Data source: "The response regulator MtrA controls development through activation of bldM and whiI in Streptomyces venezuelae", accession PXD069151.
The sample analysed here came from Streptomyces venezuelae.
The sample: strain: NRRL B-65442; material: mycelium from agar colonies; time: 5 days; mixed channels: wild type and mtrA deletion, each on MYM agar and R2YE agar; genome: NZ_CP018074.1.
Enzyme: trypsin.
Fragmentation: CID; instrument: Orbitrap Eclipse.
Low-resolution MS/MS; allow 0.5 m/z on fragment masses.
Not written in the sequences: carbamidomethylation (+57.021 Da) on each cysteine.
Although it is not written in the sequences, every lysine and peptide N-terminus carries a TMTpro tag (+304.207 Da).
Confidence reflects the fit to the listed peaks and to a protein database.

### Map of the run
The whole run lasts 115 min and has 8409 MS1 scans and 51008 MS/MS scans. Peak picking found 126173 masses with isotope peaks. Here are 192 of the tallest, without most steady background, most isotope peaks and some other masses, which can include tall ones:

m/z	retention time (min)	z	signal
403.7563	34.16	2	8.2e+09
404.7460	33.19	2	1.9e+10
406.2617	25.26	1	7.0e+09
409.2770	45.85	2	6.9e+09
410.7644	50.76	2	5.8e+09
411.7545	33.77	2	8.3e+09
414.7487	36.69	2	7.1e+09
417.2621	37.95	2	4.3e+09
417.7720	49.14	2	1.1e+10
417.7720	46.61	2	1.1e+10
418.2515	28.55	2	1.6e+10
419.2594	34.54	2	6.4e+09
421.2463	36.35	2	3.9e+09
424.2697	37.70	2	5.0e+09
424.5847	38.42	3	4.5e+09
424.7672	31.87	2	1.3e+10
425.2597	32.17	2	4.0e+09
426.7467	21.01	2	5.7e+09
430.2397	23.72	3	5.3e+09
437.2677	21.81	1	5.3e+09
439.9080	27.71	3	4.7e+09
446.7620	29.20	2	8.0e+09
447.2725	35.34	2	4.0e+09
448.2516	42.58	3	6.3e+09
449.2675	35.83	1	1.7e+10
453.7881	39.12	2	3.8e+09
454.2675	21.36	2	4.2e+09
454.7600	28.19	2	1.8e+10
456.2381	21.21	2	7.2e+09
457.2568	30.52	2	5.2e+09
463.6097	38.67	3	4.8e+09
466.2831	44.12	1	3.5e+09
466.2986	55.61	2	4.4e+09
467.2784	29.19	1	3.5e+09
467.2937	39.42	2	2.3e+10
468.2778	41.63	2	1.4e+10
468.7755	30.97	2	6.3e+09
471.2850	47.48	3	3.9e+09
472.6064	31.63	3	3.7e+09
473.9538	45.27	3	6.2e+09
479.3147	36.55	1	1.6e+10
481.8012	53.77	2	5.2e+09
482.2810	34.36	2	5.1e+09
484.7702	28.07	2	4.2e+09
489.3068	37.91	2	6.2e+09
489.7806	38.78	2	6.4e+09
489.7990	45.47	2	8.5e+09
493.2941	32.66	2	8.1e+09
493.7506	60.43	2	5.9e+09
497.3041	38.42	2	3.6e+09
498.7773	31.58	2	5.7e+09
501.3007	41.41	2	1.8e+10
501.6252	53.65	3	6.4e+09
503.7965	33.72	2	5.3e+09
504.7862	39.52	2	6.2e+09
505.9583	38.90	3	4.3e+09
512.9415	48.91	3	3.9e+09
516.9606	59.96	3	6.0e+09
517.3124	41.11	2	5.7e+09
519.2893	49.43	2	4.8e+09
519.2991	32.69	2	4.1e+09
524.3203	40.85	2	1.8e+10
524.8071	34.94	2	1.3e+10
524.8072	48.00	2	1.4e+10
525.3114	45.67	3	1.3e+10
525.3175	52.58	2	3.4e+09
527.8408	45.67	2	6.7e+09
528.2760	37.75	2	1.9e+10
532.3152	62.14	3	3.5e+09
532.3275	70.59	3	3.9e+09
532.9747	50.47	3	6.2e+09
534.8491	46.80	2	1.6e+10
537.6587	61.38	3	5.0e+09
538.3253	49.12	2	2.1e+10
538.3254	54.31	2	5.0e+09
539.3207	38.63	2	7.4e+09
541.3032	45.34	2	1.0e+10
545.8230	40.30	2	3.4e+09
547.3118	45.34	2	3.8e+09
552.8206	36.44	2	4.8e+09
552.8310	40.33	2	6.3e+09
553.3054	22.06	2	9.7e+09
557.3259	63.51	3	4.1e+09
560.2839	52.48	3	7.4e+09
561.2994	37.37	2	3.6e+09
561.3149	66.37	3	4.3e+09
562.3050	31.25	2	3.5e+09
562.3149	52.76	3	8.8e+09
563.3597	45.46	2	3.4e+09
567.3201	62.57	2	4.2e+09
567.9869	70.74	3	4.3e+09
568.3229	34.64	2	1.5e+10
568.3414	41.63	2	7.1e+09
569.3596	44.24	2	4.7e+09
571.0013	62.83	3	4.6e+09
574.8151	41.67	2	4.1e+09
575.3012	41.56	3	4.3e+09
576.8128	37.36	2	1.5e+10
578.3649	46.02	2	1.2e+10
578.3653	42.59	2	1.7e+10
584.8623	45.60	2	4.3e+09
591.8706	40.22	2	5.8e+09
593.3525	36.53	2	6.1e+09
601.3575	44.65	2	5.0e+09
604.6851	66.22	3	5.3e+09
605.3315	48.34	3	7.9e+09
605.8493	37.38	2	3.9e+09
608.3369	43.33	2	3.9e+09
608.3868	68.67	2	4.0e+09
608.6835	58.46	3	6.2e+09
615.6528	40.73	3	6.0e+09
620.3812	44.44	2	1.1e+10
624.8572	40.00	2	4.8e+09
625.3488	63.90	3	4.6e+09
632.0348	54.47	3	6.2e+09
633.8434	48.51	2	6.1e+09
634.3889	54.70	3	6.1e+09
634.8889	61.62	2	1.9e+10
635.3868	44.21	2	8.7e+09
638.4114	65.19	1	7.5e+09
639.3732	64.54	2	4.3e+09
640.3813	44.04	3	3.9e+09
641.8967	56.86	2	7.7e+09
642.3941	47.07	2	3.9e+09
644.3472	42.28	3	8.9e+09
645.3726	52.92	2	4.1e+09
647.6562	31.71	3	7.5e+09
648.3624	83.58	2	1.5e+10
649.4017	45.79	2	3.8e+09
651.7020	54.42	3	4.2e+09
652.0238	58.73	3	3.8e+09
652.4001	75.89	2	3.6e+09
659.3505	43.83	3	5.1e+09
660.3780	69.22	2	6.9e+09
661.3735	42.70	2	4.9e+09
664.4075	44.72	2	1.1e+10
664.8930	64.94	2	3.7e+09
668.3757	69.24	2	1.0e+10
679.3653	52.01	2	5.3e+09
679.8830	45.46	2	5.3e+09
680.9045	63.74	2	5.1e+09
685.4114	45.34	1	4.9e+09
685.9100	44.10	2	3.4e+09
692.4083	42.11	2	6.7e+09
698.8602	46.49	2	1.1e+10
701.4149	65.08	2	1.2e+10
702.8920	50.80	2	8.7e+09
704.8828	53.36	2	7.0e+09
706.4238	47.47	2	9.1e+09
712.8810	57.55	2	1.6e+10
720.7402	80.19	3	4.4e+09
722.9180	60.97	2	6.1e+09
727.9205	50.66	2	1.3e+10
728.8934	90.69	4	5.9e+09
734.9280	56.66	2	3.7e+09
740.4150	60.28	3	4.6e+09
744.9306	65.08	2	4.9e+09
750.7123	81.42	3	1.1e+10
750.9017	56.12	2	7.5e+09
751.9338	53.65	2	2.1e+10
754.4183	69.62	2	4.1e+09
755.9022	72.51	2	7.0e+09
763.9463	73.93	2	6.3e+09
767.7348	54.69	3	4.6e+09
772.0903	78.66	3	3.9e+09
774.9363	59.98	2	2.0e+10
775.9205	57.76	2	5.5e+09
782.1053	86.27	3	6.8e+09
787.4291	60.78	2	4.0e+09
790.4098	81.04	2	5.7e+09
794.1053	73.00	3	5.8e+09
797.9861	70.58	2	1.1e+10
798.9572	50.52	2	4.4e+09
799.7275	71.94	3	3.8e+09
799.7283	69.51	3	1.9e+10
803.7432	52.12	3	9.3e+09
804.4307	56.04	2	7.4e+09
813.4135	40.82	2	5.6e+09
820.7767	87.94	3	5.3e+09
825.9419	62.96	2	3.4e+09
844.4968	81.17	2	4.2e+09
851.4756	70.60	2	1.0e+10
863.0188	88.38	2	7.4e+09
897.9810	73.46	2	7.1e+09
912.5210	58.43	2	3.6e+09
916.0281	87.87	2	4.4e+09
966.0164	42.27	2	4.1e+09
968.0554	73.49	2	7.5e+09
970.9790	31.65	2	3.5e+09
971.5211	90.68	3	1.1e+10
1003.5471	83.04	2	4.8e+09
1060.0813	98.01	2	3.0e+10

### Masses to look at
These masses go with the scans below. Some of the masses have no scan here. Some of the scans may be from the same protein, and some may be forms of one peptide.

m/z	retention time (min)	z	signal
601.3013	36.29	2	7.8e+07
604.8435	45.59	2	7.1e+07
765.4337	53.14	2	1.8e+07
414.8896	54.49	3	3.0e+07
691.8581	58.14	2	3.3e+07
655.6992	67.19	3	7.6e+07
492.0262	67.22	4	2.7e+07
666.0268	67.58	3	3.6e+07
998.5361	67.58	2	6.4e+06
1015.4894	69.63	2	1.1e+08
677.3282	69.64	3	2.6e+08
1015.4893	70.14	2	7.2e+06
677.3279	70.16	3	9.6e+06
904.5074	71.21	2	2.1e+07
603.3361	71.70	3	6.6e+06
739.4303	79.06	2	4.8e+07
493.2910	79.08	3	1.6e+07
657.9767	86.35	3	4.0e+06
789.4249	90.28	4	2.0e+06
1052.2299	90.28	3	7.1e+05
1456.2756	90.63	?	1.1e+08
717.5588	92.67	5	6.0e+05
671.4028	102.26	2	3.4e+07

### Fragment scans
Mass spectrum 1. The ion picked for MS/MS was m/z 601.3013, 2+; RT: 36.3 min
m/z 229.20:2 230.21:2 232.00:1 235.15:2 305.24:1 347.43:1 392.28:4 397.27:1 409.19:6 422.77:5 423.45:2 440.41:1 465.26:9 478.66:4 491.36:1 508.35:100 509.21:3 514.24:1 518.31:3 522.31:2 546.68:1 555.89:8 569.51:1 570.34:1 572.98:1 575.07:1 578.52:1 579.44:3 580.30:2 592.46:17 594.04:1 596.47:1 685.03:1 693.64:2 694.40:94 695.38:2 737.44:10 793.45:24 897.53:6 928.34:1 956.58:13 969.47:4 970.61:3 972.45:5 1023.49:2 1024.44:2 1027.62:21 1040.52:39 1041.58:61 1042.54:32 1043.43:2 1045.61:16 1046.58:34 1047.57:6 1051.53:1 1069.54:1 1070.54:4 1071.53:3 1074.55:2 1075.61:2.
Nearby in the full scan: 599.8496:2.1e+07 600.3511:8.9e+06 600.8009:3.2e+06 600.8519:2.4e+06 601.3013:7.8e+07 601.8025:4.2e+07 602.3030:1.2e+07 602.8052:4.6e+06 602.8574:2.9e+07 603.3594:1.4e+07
Candidates, best first: {"CGGDVYAR": "99%"}
From: DUF4115 domain-containing protein (DEJ46_10545, A0A5P2ANR2)
Peaks accounted for: 229.20 [y2-NH3] | 392.28 [y3-NH3] | 409.19 [y3] | 465.26 [b1] | 508.35 [y4] | 509.21 [y4+i] | 579.44 [b3] | 592.46 [prec-H2O²⁺] | 694.40 [b4] | 695.38 [b4+i] | 737.44 [y7] | 793.45 [b5] | 956.58 [b6] | 1027.62 [b7]

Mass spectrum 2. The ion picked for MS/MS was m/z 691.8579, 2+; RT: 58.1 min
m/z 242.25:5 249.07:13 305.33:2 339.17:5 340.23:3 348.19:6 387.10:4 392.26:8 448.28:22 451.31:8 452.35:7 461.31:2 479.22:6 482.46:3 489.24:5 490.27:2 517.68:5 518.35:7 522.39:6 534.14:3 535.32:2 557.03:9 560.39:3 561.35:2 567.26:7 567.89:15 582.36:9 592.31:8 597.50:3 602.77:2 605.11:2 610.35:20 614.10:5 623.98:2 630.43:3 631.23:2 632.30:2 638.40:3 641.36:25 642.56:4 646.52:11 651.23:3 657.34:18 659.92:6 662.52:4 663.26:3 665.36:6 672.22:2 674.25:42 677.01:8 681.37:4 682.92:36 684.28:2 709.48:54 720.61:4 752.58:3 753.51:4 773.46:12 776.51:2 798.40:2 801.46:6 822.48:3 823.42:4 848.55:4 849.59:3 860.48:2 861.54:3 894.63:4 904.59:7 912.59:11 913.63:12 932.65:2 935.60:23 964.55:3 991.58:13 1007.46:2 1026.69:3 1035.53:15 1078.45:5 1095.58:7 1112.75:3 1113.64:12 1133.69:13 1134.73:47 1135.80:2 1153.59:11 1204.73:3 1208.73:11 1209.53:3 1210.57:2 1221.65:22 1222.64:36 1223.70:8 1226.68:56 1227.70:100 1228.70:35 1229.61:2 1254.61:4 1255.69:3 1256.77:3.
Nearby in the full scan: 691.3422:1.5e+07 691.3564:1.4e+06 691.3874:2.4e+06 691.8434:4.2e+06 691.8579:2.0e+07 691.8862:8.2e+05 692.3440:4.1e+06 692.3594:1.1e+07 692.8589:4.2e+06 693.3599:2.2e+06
Candidates, best first: {"SSMVPECLR": "99%"}
From: Sporulation protein (DEJ50_15460, A0A5P2D1I8)
Peaks accounted for: 392.26 [b1] | 448.28 [y3] | 451.31 [a2] | 461.31 [b2-H2O] | 560.39 [y4-NH3] | 582.36 [a3] | 592.31 [b3-H2O] | 610.35 [b3] | 657.34 [y5-NH3] | 674.25 [y5] | 682.92 [prec-H2O²⁺] | 709.48 [b4] | 773.46 [y6] | 904.59 [y7] | 935.60 [b6] | 991.58 [y8] | 1095.58 [b7] | 1208.73 [b8]

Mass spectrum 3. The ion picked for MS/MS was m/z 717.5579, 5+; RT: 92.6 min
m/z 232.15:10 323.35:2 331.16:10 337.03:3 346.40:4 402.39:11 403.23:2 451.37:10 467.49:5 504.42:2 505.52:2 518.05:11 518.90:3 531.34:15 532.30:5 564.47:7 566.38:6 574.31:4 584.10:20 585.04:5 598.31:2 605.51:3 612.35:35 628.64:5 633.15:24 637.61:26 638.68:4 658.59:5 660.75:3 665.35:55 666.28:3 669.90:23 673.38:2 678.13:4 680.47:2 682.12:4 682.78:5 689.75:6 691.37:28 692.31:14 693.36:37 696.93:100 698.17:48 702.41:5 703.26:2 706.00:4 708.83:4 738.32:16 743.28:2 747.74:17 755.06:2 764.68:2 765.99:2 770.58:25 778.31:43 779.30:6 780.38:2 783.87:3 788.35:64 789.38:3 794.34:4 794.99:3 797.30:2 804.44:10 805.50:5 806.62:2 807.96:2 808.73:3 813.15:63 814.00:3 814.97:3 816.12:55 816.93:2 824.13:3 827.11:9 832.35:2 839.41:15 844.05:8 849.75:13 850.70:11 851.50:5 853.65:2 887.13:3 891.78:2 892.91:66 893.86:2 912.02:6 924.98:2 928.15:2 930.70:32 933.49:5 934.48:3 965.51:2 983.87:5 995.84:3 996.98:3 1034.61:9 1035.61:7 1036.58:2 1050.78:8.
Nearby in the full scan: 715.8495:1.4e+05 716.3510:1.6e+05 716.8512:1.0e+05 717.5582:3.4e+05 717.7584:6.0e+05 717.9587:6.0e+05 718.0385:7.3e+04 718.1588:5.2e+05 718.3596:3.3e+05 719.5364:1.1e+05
Candidates, best first: no peptide assigned

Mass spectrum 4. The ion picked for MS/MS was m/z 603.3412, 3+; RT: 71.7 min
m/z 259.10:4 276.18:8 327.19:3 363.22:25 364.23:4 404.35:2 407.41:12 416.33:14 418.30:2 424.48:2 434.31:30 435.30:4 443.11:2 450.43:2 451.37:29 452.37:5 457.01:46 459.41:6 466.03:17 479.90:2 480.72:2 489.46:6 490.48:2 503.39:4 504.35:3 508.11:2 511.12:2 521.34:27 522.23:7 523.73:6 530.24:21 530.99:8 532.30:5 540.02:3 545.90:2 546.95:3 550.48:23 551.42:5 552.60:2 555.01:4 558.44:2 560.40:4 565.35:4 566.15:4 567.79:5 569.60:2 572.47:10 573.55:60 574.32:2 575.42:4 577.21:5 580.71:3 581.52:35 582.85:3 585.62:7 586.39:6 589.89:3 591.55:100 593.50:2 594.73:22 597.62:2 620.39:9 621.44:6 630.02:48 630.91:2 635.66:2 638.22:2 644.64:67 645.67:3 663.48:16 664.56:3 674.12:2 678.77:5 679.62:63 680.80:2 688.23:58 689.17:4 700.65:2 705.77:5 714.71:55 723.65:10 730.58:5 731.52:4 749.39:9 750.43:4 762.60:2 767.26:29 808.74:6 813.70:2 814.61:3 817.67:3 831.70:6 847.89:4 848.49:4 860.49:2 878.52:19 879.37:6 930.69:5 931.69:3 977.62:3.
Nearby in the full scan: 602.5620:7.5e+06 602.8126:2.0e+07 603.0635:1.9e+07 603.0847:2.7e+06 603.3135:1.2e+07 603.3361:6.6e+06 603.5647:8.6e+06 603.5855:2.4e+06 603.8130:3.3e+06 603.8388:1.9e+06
Candidates, best first: {"IAAGLTVEEVSASTR": "90%"}
From: DUF4115 domain-containing protein (DEJ46_10545, A0A5P2ANR2)
Peaks accounted for: 276.18 [y2] | 363.22 [y3] | 364.23 [y3+i] | 416.33 [y4-H2O or b6²⁺] | 418.30 [b1] | 434.31 [y4] | 435.30 [y4+i] | 457.01 [b7-H2O²⁺] | 466.03 [b7²⁺] | 521.34 [y5] | 522.23 [y5+i] | 530.24 [b8²⁺] | 560.40 [b3] | 594.73 [b9²⁺] | 620.39 [y6] | 644.64 [b10²⁺] | 688.23 [b11²⁺] | 714.71 [b12-H2O²⁺] | 723.65 [b12²⁺] | 730.58 [b5] | 749.39 [y7] | 750.43 [y7+i] | 767.26 [b13²⁺] | 878.52 [y8] | 879.37 [y8+i] | 930.69 [b7] | 931.69 [b7+i] | 977.62 [y9]

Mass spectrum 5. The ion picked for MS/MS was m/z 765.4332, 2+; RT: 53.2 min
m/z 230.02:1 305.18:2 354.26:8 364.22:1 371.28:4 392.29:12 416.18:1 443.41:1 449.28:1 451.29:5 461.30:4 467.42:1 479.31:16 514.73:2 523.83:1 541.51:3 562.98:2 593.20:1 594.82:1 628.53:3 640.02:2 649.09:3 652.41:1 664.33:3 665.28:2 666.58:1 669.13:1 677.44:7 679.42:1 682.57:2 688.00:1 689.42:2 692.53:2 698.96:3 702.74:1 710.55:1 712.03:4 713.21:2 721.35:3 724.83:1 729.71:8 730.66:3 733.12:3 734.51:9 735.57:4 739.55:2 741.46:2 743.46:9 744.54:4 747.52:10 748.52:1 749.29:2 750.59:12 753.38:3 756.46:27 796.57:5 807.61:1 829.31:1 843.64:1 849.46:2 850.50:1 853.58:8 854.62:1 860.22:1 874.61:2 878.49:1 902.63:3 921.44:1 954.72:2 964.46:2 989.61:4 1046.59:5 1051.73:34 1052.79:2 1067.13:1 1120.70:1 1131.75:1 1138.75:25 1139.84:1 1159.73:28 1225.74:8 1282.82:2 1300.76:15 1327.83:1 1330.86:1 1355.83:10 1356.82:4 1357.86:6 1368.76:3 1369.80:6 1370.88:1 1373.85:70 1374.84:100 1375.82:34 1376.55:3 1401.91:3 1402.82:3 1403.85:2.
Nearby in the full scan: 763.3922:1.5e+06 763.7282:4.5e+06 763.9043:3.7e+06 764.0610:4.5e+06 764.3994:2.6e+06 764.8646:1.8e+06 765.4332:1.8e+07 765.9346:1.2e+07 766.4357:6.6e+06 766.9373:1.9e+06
Candidates, best first: {"SSPTGPASGLPVR": "99%"}
From: Secreted protein (DEJ46_34615, A0A5P2AZL6)
Peaks accounted for: 354.26 [y3-NH3] | 371.28 [y3] | 392.29 [b1] | 451.29 [a2] | 461.30 [b2-H2O] | 479.31 [b2] | 541.51 [y5] | 628.53 [y6] | 677.44 [b4] | 734.51 [b5] | 735.57 [b5+i] | 756.46 [prec-H2O²⁺] | 796.57 [y8] | 853.58 [y9] | 854.62 [y9+i] | 902.63 [b7] | 989.61 [b8] | 1046.59 [b9] | 1051.73 [y11] | 1052.79 [y11+i] | 1138.75 [y12] | 1139.84 [y12+i] | 1159.73 [b10] | 1355.83 [b12] | 1356.82 [b12+i]

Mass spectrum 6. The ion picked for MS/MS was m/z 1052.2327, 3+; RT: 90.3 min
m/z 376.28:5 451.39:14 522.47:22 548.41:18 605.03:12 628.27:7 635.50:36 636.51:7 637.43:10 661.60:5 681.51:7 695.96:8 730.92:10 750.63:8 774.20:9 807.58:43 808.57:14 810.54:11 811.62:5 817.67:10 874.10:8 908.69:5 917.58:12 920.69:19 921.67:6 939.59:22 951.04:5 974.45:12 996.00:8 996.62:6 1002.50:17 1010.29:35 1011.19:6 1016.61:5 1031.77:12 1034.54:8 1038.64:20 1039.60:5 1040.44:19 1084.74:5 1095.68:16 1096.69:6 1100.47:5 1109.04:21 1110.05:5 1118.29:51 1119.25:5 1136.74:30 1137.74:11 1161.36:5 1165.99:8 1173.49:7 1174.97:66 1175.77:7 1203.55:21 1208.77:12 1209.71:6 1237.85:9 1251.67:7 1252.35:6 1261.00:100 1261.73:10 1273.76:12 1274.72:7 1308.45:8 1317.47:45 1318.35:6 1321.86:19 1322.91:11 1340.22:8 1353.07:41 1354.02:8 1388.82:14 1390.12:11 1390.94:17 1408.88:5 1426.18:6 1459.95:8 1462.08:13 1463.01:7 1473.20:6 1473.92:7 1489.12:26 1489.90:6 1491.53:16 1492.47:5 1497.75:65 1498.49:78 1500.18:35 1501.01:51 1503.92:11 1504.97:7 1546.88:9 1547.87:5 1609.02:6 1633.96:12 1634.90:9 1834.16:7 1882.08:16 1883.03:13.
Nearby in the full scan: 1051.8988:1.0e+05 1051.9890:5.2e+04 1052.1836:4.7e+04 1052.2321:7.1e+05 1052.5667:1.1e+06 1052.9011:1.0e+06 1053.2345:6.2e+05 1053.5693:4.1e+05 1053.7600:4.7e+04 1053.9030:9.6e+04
Candidates, best first: {"ATGFEEVGLLSLSSADHSEIGDIAK": "99%"}
From: TIGR03960 family B12-binding radical SAM protein (DEJ46_26490, A0A5P2AX46)
Peaks accounted for: 376.28 [b1] | 451.39 [y1] | 522.47 [y2] | 548.41 [b8²⁺] | 605.03 [b9²⁺] | 635.50 [y3] | 636.51 [y3+i] | 637.43 [y9²⁺] | 681.51 [b4] | 750.63 [y4] | 774.20 [y12²⁺] | 807.58 [y5] | 808.57 [y5+i] | 810.54 [b5] | 811.62 [b5+i] | 817.67 [y13²⁺] | 874.10 [y14²⁺] | 908.69 [y15-H2O²⁺] | 917.58 [y15²⁺] | 920.69 [y6] | 921.67 [y6+i] | 939.59 [b6] | 974.45 [y16²⁺] | 1010.29 [b17²⁺] | 1031.77 [y7-H2O] | 1038.64 [b7] | 1039.60 [b7+i] | 1095.68 [b8] | 1096.69 [b8+i] | 1109.04 [y19²⁺ or b19-H2O²⁺] | 1118.29 [b19²⁺] | 1136.74 [y8] | 1137.74 [y8+i] | 1173.49 [y20²⁺] | 1174.97 [b20²⁺] | 1203.55 [b21²⁺] | 1208.77 [b9] | 1209.71 [b9+i] | 1237.85 [y21²⁺] | 1251.67 [b22-H2O²⁺] | 1261.00 [b22²⁺] | 1273.76 [y9] | 1274.72 [y9+i] | 1308.45 [b23-H2O²⁺] | 1317.47 [b23²⁺] | 1321.86 [b10] | 1322.91 [b10+i] | 1353.07 [b24²⁺] | 1388.82 [y10] | 1390.12 [y24²⁺] | 1408.88 [b11] | 1459.95 [y11] | 1503.92 [b12-H2O] | 1504.97 [b12-H2O+i] | 1546.88 [y12] | 1547.87 [y12+i] | 1609.02 [b13] | 1633.96 [y13] | 1634.90 [y13+i] | 1834.16 [y15] | 1882.08 [b16] | 1883.03 [b16+i]

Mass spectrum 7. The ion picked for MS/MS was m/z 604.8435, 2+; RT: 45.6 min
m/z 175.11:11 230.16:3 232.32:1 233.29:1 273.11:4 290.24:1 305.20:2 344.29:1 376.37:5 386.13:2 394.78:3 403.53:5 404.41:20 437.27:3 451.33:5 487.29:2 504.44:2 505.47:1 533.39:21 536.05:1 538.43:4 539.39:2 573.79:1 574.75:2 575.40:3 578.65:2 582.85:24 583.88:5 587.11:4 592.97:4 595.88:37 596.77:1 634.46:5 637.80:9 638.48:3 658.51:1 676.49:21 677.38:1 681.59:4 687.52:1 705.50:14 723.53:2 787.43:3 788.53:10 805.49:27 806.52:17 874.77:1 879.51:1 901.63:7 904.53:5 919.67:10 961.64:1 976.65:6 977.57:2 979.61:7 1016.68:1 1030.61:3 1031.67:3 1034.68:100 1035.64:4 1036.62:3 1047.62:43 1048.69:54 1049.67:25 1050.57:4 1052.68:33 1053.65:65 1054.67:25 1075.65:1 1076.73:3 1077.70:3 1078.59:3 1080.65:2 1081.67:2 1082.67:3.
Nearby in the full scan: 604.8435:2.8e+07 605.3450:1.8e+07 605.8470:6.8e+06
Candidates, best first: {"VETATIDR": "98%"}
From: Elongation factor P (efp, A0A5P2AZ17)
Peaks accounted for: 175.11 [y1] | 273.11 [y2-NH3] | 290.24 [y2] | 376.37 [a1] | 404.41 [b1] | 504.44 [y4] | 533.39 [b2] | 575.40 [y5] | 595.88 [prec-H2O²⁺] | 634.46 [b3] | 676.49 [y6] | 677.38 [y6+i] | 687.52 [b4-H2O] | 705.50 [b4] | 787.43 [y7-H2O] | 788.53 [b5-H2O] | 805.49 [y7] | 901.63 [b6-H2O] | 919.67 [b6] | 1016.68 [b7-H2O] | 1034.68 [b7] | 1035.64 [b7+i]

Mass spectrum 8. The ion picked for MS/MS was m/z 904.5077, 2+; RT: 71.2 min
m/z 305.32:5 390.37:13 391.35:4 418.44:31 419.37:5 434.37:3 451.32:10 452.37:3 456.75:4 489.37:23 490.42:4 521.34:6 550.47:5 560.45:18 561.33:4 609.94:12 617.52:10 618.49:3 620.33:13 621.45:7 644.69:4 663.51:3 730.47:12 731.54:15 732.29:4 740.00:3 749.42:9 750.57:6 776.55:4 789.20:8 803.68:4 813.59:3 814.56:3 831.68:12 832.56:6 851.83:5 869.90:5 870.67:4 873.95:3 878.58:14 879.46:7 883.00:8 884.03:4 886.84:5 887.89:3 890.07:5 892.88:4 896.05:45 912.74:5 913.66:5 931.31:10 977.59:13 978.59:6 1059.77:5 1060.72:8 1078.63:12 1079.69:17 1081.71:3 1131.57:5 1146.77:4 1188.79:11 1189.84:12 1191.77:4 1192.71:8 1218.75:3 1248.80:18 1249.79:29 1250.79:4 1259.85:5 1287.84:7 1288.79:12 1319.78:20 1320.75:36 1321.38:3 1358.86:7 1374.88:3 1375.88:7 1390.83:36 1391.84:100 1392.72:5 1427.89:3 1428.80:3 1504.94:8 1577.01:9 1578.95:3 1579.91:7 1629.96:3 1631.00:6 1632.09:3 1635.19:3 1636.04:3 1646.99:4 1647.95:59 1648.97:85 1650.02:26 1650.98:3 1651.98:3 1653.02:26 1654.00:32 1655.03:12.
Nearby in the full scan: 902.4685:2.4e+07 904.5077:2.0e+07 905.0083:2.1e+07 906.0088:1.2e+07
Same neutral mass as scan 4, in a different charge state. The peaks in common include scan 4's b3, b5, y4, y5, y6, y7, y8 and y9.
Candidates, best first: {"IAAGLTVEEVSASTR": "99%"}
From: DUF4115 domain-containing protein (DEJ46_10545, A0A5P2ANR2)
Peaks accounted for: 390.37 [a1] | 418.44 [b1] | 419.37 [b1+i] | 434.37 [y4] | 489.37 [b2] | 490.42 [b2+i] | 521.34 [y5] | 560.45 [b3] | 561.33 [b3+i] | 617.52 [b4] | 618.49 [b4+i] | 620.33 [y6] | 621.45 [y6+i] | 730.47 [b5] | 731.54 [y7-H2O] | 749.42 [y7] | 750.57 [y7+i] | 803.68 [a6] | 813.59 [b6-H2O] | 831.68 [b6] | 832.56 [b6+i] | 878.58 [y8] | 879.46 [y8+i] | 912.74 [b7-H2O] | 977.59 [y9] | 978.59 [y9+i] | 1059.77 [b8] | 1060.72 [y10-H2O] | 1078.63 [y10] | 1188.79 [b9] | 1191.77 [y11] | 1248.80 [y12] | 1259.85 [a10] | 1287.84 [b10] | 1319.78 [y13] | 1374.88 [b11] | 1390.83 [y14] | 1427.89 [b12-H2O] | 1428.80 [b12-H2O+i] | 1504.94 [a13]

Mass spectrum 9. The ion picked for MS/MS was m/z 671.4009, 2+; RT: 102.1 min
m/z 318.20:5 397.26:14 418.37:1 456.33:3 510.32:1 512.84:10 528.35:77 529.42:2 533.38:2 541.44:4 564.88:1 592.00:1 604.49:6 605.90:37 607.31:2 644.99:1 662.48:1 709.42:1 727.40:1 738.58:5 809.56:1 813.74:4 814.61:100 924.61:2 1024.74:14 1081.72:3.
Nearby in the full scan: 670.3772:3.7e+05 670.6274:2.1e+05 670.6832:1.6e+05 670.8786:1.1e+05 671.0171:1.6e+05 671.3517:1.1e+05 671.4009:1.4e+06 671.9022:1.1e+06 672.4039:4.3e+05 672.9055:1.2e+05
Candidates, best first: {"LDAPLPIGEL": "99%"}
From: Protein PhoH2 (DEJ46_13845, A0A5P2AQE9)
Peaks accounted for: 318.20 [y3] | 418.37 [b1] | 528.35 [y5] | 529.42 [y5+i] | 533.38 [b2] | 604.49 [b3] | 738.58 [y7] | 814.61 [b5] | 1024.74 [b7] | 1081.72 [b8]

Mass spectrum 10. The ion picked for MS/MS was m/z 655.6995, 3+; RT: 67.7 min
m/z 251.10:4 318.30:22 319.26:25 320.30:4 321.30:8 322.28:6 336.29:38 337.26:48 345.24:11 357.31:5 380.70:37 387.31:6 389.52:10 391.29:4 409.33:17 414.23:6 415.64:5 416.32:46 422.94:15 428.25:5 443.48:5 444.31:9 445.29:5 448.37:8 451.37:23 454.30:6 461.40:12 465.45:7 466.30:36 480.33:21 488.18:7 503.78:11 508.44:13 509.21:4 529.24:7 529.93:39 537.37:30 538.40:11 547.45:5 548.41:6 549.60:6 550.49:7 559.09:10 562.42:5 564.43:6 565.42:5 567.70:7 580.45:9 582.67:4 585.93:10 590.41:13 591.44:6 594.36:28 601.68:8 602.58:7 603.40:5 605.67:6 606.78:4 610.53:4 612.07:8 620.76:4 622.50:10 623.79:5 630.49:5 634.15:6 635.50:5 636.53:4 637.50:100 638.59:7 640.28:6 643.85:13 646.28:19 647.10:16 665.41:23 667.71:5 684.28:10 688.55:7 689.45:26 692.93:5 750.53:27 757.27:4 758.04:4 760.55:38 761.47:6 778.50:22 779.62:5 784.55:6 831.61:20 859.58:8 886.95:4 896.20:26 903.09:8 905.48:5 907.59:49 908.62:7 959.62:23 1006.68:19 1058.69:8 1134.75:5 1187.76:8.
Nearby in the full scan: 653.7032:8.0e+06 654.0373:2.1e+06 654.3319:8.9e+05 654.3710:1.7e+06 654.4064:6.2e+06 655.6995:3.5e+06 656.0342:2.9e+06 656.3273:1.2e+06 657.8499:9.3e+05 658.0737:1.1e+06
Candidates, best first: {"LGDVAAQVEIQAGPHR": "99%"}
From: MerR family transcriptional regulator (DEJ49_10950, A0A5P2CU03)
Peaks accounted for: 336.29 [y9³⁺] | 391.29 [y3-H2O] | 409.33 [y3] | 416.32 [b6²⁺] | 448.37 [y4-H2O] | 454.30 [y8²⁺] | 466.30 [y4] | 503.78 [y9²⁺] | 529.93 [b8²⁺] | 537.37 [y5] | 538.40 [y5+i] | 559.09 [y10-H2O²⁺] | 562.42 [a3] | 590.41 [b3] | 591.44 [b3+i] | 594.36 [b9²⁺ or y11-H2O²⁺] | 665.41 [y6] | 688.55 [y13²⁺] | 689.45 [b4] | 750.53 [b12²⁺] | 760.55 [b5] | 778.50 [y7] | 779.62 [y7+i] | 831.61 [b6] | 896.20 [b15²⁺] | 907.59 [y8] | 908.62 [y8+i] | 959.62 [b7] | 1006.68 [y9] | 1058.69 [b8] | 1134.75 [y10] | 1187.76 [b9]

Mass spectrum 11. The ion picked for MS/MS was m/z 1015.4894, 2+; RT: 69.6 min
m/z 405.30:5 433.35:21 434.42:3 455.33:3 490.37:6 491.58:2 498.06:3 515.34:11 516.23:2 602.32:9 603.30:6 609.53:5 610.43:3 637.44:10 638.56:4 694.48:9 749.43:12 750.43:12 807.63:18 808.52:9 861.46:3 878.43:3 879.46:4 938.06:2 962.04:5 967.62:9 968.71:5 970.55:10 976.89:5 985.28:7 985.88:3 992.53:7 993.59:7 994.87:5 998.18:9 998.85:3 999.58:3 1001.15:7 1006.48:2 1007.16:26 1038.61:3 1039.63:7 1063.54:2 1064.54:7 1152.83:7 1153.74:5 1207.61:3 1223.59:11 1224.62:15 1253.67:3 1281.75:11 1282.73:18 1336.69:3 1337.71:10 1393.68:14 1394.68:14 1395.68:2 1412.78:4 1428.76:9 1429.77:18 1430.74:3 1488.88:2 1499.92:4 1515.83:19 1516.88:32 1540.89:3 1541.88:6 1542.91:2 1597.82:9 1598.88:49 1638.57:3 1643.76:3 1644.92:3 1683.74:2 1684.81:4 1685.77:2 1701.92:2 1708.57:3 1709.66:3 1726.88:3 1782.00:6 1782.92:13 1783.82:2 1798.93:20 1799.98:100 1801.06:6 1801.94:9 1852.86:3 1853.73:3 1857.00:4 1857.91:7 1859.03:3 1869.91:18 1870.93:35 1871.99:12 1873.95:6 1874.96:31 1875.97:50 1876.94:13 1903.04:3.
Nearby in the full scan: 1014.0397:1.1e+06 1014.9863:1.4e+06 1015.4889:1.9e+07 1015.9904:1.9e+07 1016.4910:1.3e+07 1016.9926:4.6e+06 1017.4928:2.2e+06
Candidates, best first: {"QAFGVCANEFSPADGR": "99%"}
From: DUF3027 domain-containing protein (DEJ46_17245, A0A5P2AS42)
Peaks accounted for: 405.30 [a1] | 433.35 [b1] | 434.42 [b1+i] | 515.34 [y5] | 516.23 [y5+i] | 602.32 [y6] | 749.43 [y7] | 807.63 [b5] | 808.52 [b5+i] | 861.46 [y8-NH3] | 878.43 [y8] | 967.62 [b6] | 968.71 [b6+i] | 992.53 [y9] | 1038.61 [b7] | 1063.54 [y10] | 1223.59 [y11] | 1253.67 [a9] | 1281.75 [b9] | 1428.76 [b10] | 1515.83 [b11] | 1597.82 [y15] | 1798.93 [b14]

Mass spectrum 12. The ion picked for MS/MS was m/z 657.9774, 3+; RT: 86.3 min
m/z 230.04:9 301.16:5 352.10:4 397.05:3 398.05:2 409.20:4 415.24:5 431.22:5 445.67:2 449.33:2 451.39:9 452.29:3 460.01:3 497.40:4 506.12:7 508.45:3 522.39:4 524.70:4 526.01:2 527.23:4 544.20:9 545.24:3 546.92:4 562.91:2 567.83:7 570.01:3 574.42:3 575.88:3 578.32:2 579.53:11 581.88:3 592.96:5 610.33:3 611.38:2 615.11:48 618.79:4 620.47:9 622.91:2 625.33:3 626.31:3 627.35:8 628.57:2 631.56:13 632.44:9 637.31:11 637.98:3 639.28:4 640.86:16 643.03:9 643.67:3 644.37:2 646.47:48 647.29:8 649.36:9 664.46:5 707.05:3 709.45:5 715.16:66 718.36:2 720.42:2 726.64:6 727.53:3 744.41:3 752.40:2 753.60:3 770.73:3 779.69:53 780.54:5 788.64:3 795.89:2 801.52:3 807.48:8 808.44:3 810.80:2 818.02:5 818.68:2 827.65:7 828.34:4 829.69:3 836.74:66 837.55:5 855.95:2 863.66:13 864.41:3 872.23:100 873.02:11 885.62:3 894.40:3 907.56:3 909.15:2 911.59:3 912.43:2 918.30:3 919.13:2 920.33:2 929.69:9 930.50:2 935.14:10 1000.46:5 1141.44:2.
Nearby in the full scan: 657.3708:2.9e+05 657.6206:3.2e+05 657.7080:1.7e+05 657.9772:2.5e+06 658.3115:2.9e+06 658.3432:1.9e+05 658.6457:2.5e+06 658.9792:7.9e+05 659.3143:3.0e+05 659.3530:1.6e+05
Candidates, best first: no confident match

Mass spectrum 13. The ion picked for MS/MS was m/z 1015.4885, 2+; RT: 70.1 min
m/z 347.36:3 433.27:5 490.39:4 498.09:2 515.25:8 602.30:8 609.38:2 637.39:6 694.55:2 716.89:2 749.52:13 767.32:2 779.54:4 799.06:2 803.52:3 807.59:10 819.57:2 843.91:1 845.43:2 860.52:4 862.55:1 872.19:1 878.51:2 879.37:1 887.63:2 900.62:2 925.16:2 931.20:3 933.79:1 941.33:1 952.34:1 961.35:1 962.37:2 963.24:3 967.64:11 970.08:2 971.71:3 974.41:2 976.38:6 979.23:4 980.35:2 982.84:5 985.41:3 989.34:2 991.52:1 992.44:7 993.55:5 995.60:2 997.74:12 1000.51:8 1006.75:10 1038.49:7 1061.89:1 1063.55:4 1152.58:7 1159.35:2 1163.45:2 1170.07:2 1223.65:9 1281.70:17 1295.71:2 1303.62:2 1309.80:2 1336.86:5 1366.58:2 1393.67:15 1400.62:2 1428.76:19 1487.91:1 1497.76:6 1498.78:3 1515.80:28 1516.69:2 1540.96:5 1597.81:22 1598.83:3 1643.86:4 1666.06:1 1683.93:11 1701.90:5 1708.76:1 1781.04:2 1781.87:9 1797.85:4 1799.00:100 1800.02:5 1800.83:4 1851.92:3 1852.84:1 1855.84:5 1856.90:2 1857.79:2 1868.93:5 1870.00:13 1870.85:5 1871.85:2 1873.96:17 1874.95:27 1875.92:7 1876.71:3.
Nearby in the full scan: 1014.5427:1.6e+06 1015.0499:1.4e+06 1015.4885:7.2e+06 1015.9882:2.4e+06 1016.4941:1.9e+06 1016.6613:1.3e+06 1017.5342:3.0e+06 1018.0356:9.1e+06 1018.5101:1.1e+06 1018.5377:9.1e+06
Same precursor as scan 11. The peaks in common include that scan's y5, y6, y7, y8, y9, y10, y11 and y15.
Candidates, best first: {"QAFGVCANEFSPADGR": "99%"}
From: DUF3027 domain-containing protein (DEJ46_17245, A0A5P2AS42)
Peaks accounted for: 347.36 [y3] | 433.27 [b1] | 515.25 [y5] | 602.30 [y6] | 749.52 [y7] | 779.54 [a5] | 807.59 [b5] | 860.52 [y8-H2O] | 878.51 [y8] | 879.37 [y8+i] | 967.64 [b6] | 992.44 [y9] | 993.55 [y9+i] | 1006.75 [prec-H2O²⁺] | 1038.49 [b7] | 1063.55 [y10] | 1152.58 [b8] | 1223.65 [y11] | 1281.70 [b9] | 1428.76 [b10] | 1497.76 [b11-H2O] | 1515.80 [b11] | 1516.69 [b11+i] | 1597.81 [y15] | 1598.83 [y15+i] | 1683.93 [b13] | 1781.04 [b14-H2O] | 1781.87 [b14-NH3] | 1799.00 [b14] | 1800.02 [b14+i] | 1855.84 [b15] | 1856.90 [b15+i]

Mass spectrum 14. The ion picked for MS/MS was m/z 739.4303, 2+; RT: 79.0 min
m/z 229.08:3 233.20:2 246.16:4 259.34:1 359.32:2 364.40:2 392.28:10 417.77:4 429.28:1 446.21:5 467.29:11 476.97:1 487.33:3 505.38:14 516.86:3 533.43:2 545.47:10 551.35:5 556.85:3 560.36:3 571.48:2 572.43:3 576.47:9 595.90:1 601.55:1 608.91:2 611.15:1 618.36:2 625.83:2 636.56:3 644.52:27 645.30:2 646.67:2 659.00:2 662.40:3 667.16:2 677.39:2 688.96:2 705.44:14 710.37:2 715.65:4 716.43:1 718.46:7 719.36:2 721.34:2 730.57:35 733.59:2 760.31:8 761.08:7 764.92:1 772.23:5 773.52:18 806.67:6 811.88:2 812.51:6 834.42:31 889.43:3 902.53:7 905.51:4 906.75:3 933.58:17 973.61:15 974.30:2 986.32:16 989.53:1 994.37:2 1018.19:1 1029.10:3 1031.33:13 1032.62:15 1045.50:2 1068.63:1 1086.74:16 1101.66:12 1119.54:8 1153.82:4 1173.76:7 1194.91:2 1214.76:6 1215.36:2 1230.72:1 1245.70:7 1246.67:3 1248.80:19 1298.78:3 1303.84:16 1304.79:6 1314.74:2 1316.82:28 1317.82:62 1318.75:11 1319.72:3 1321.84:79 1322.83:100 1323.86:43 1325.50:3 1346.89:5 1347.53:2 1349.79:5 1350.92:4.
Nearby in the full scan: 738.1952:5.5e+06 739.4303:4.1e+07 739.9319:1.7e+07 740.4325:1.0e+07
Candidates, best first: {"SLAEEVVSIAR": "99%"}
From: Secreted protein (DEJ46_34615, A0A5P2AZL6)
Peaks accounted for: 246.16 [y2] | 359.32 [y3] | 392.28 [b1] | 446.21 [y4] | 505.38 [b2] | 545.47 [y5] | 576.47 [b3] | 644.52 [y6] | 677.39 [a4] | 705.44 [b4] | 730.57 [prec-H2O²⁺] | 773.52 [y7] | 834.42 [b5] | 902.53 [y8] | 933.58 [b6] | 973.61 [y9] | 1032.62 [b7] | 1086.74 [y10] | 1101.66 [b8-H2O] | 1119.54 [b8] | 1214.76 [b9-H2O] | 1303.84 [b10] | 1304.79 [b10+i]

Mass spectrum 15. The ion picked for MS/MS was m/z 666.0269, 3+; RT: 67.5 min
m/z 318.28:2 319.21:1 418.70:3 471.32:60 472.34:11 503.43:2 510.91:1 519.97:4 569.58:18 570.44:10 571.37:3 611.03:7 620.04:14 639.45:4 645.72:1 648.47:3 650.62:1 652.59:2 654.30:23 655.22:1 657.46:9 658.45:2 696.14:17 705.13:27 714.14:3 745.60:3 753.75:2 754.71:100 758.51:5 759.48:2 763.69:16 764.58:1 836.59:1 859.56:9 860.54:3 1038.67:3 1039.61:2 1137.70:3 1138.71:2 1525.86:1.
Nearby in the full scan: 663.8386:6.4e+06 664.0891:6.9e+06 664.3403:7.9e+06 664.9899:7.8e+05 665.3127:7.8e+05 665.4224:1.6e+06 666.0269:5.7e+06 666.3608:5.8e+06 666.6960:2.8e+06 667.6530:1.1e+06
Candidates, best first: {"VVFGESDVTTSVPAQR": "99%"}
From: Serine/threonine protein kinase (DEJ46_21200, A0A5P2B2M9)
Peaks accounted for: 471.32 [y4] | 472.34 [y4+i] | 503.43 [b2] | 519.97 [b7²⁺] | 569.58 [b8²⁺] | 570.44 [y5] | 571.37 [y5+i] | 611.03 [b9-H2O²⁺] | 620.04 [b9²⁺] | 639.45 [y6-H2O] | 657.46 [y6] | 658.45 [y6+i] | 705.13 [b11-H2O²⁺] | 714.14 [b11²⁺] | 754.71 [b12-H2O²⁺] | 758.51 [y7] | 759.48 [y7+i] | 763.69 [b12²⁺] | 836.59 [b5] | 859.56 [y8] | 860.54 [y8+i] | 1038.67 [b7] | 1039.61 [b7+i] | 1137.70 [b8] | 1138.71 [b8+i] | 1525.86 [b12]

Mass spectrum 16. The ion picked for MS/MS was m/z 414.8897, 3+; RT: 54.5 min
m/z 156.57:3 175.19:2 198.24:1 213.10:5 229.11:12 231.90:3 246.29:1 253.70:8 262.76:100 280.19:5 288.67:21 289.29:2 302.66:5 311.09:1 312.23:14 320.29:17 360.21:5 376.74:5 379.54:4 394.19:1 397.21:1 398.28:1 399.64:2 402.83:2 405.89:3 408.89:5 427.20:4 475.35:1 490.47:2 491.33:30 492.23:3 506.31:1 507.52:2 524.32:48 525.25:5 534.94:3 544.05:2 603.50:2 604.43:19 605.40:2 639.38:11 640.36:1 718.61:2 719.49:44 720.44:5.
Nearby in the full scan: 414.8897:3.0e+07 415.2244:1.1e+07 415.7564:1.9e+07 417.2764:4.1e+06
Candidates, best first: {"WLDPDHR": "99%"}
From: RNA polymerase subunit sigma (DEJ46_09595, A0A5P2AM84)
Peaks accounted for: 253.70 [y4-H2O²⁺] | 262.76 [y4²⁺] | 312.23 [y2] | 320.29 [y5²⁺] | 376.74 [y6²⁺] | 427.20 [y3] | 491.33 [b1] | 492.23 [b1+i] | 524.32 [y4] | 525.25 [y4+i] | 534.94 [b6²⁺] | 604.43 [b2] | 605.40 [b2+i] | 639.38 [y5] | 640.36 [y5+i] | 719.49 [b3] | 720.44 [b3+i]

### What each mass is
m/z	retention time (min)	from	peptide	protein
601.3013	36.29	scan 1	CGGDVYAR	DUF4115 domain-containing protein (A0A5P2ANR2)
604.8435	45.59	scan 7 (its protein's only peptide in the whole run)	VETATIDR	efp (rests on one peptide)
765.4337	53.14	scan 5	SSPTGPASGLPVR	Secreted protein (A0A5P2AZL6)
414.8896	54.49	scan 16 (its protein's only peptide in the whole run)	WLDPDHR	RNA polymerase subunit sigma (A0A5P2AM84) (rests on one peptide)
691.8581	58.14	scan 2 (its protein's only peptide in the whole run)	SSMVPECLR	Sporulation protein (A0A5P2D1I8) (rests on one peptide)
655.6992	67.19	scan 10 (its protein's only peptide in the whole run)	LGDVAAQVEIQAGPHR	MerR family transcriptional regulator (A0A5P2CU03) (rests on one peptide)
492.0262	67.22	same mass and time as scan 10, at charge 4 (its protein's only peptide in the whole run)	LGDVAAQVEIQAGPHR	MerR family transcriptional regulator (A0A5P2CU03) (rests on one peptide)
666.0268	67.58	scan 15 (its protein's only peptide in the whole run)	VVFGESDVTTSVPAQR	Serine/threonine protein kinase (A0A5P2B2M9) (rests on one peptide)
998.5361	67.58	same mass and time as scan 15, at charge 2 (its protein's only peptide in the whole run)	VVFGESDVTTSVPAQR	Serine/threonine protein kinase (A0A5P2B2M9) (rests on one peptide)
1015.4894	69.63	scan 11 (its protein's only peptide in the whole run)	QAFGVCANEFSPADGR	DUF3027 domain-containing protein (A0A5P2AS42) (rests on one peptide)
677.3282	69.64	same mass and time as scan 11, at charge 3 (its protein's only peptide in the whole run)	QAFGVCANEFSPADGR	DUF3027 domain-containing protein (A0A5P2AS42) (rests on one peptide)
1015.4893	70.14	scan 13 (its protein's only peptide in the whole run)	QAFGVCANEFSPADGR	DUF3027 domain-containing protein (A0A5P2AS42) (rests on one peptide)
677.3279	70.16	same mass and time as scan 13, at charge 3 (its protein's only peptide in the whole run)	QAFGVCANEFSPADGR	DUF3027 domain-containing protein (A0A5P2AS42) (rests on one peptide)
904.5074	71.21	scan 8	IAAGLTVEEVSASTR	DUF4115 domain-containing protein (A0A5P2ANR2)
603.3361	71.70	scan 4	IAAGLTVEEVSASTR	DUF4115 domain-containing protein (A0A5P2ANR2)
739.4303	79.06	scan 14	SLAEEVVSIAR	Secreted protein (A0A5P2AZL6)
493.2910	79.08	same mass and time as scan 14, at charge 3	SLAEEVVSIAR	Secreted protein (A0A5P2AZL6)
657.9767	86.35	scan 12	unknown	-
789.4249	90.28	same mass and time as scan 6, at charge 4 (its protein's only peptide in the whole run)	ATGFEEVGLLSLSSADHSEIGDIAK	TIGR03960 family B12-binding radical SAM protein (A0A5P2AX46) (rests on one peptide)
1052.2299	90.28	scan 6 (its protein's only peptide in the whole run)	ATGFEEVGLLSLSSADHSEIGDIAK	TIGR03960 family B12-binding radical SAM protein (A0A5P2AX46) (rests on one peptide)
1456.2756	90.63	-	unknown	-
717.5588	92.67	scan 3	unknown	-
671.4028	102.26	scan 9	LDAPLPIGEL	Protein PhoH2 (A0A5P2AQE9)

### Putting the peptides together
- Scans 1, 4 and 8: 2 peptides of DUF4115 domain-containing protein (DEJ46_10545, A0A5P2ANR2). These scans cover residues 30-44 and 61-68 of its 275 residues.
- Scans 5 and 14: 2 peptides of Secreted protein (DEJ46_34615, A0A5P2AZL6). These scans cover residues 2-14 and 53-63 of its 307 residues.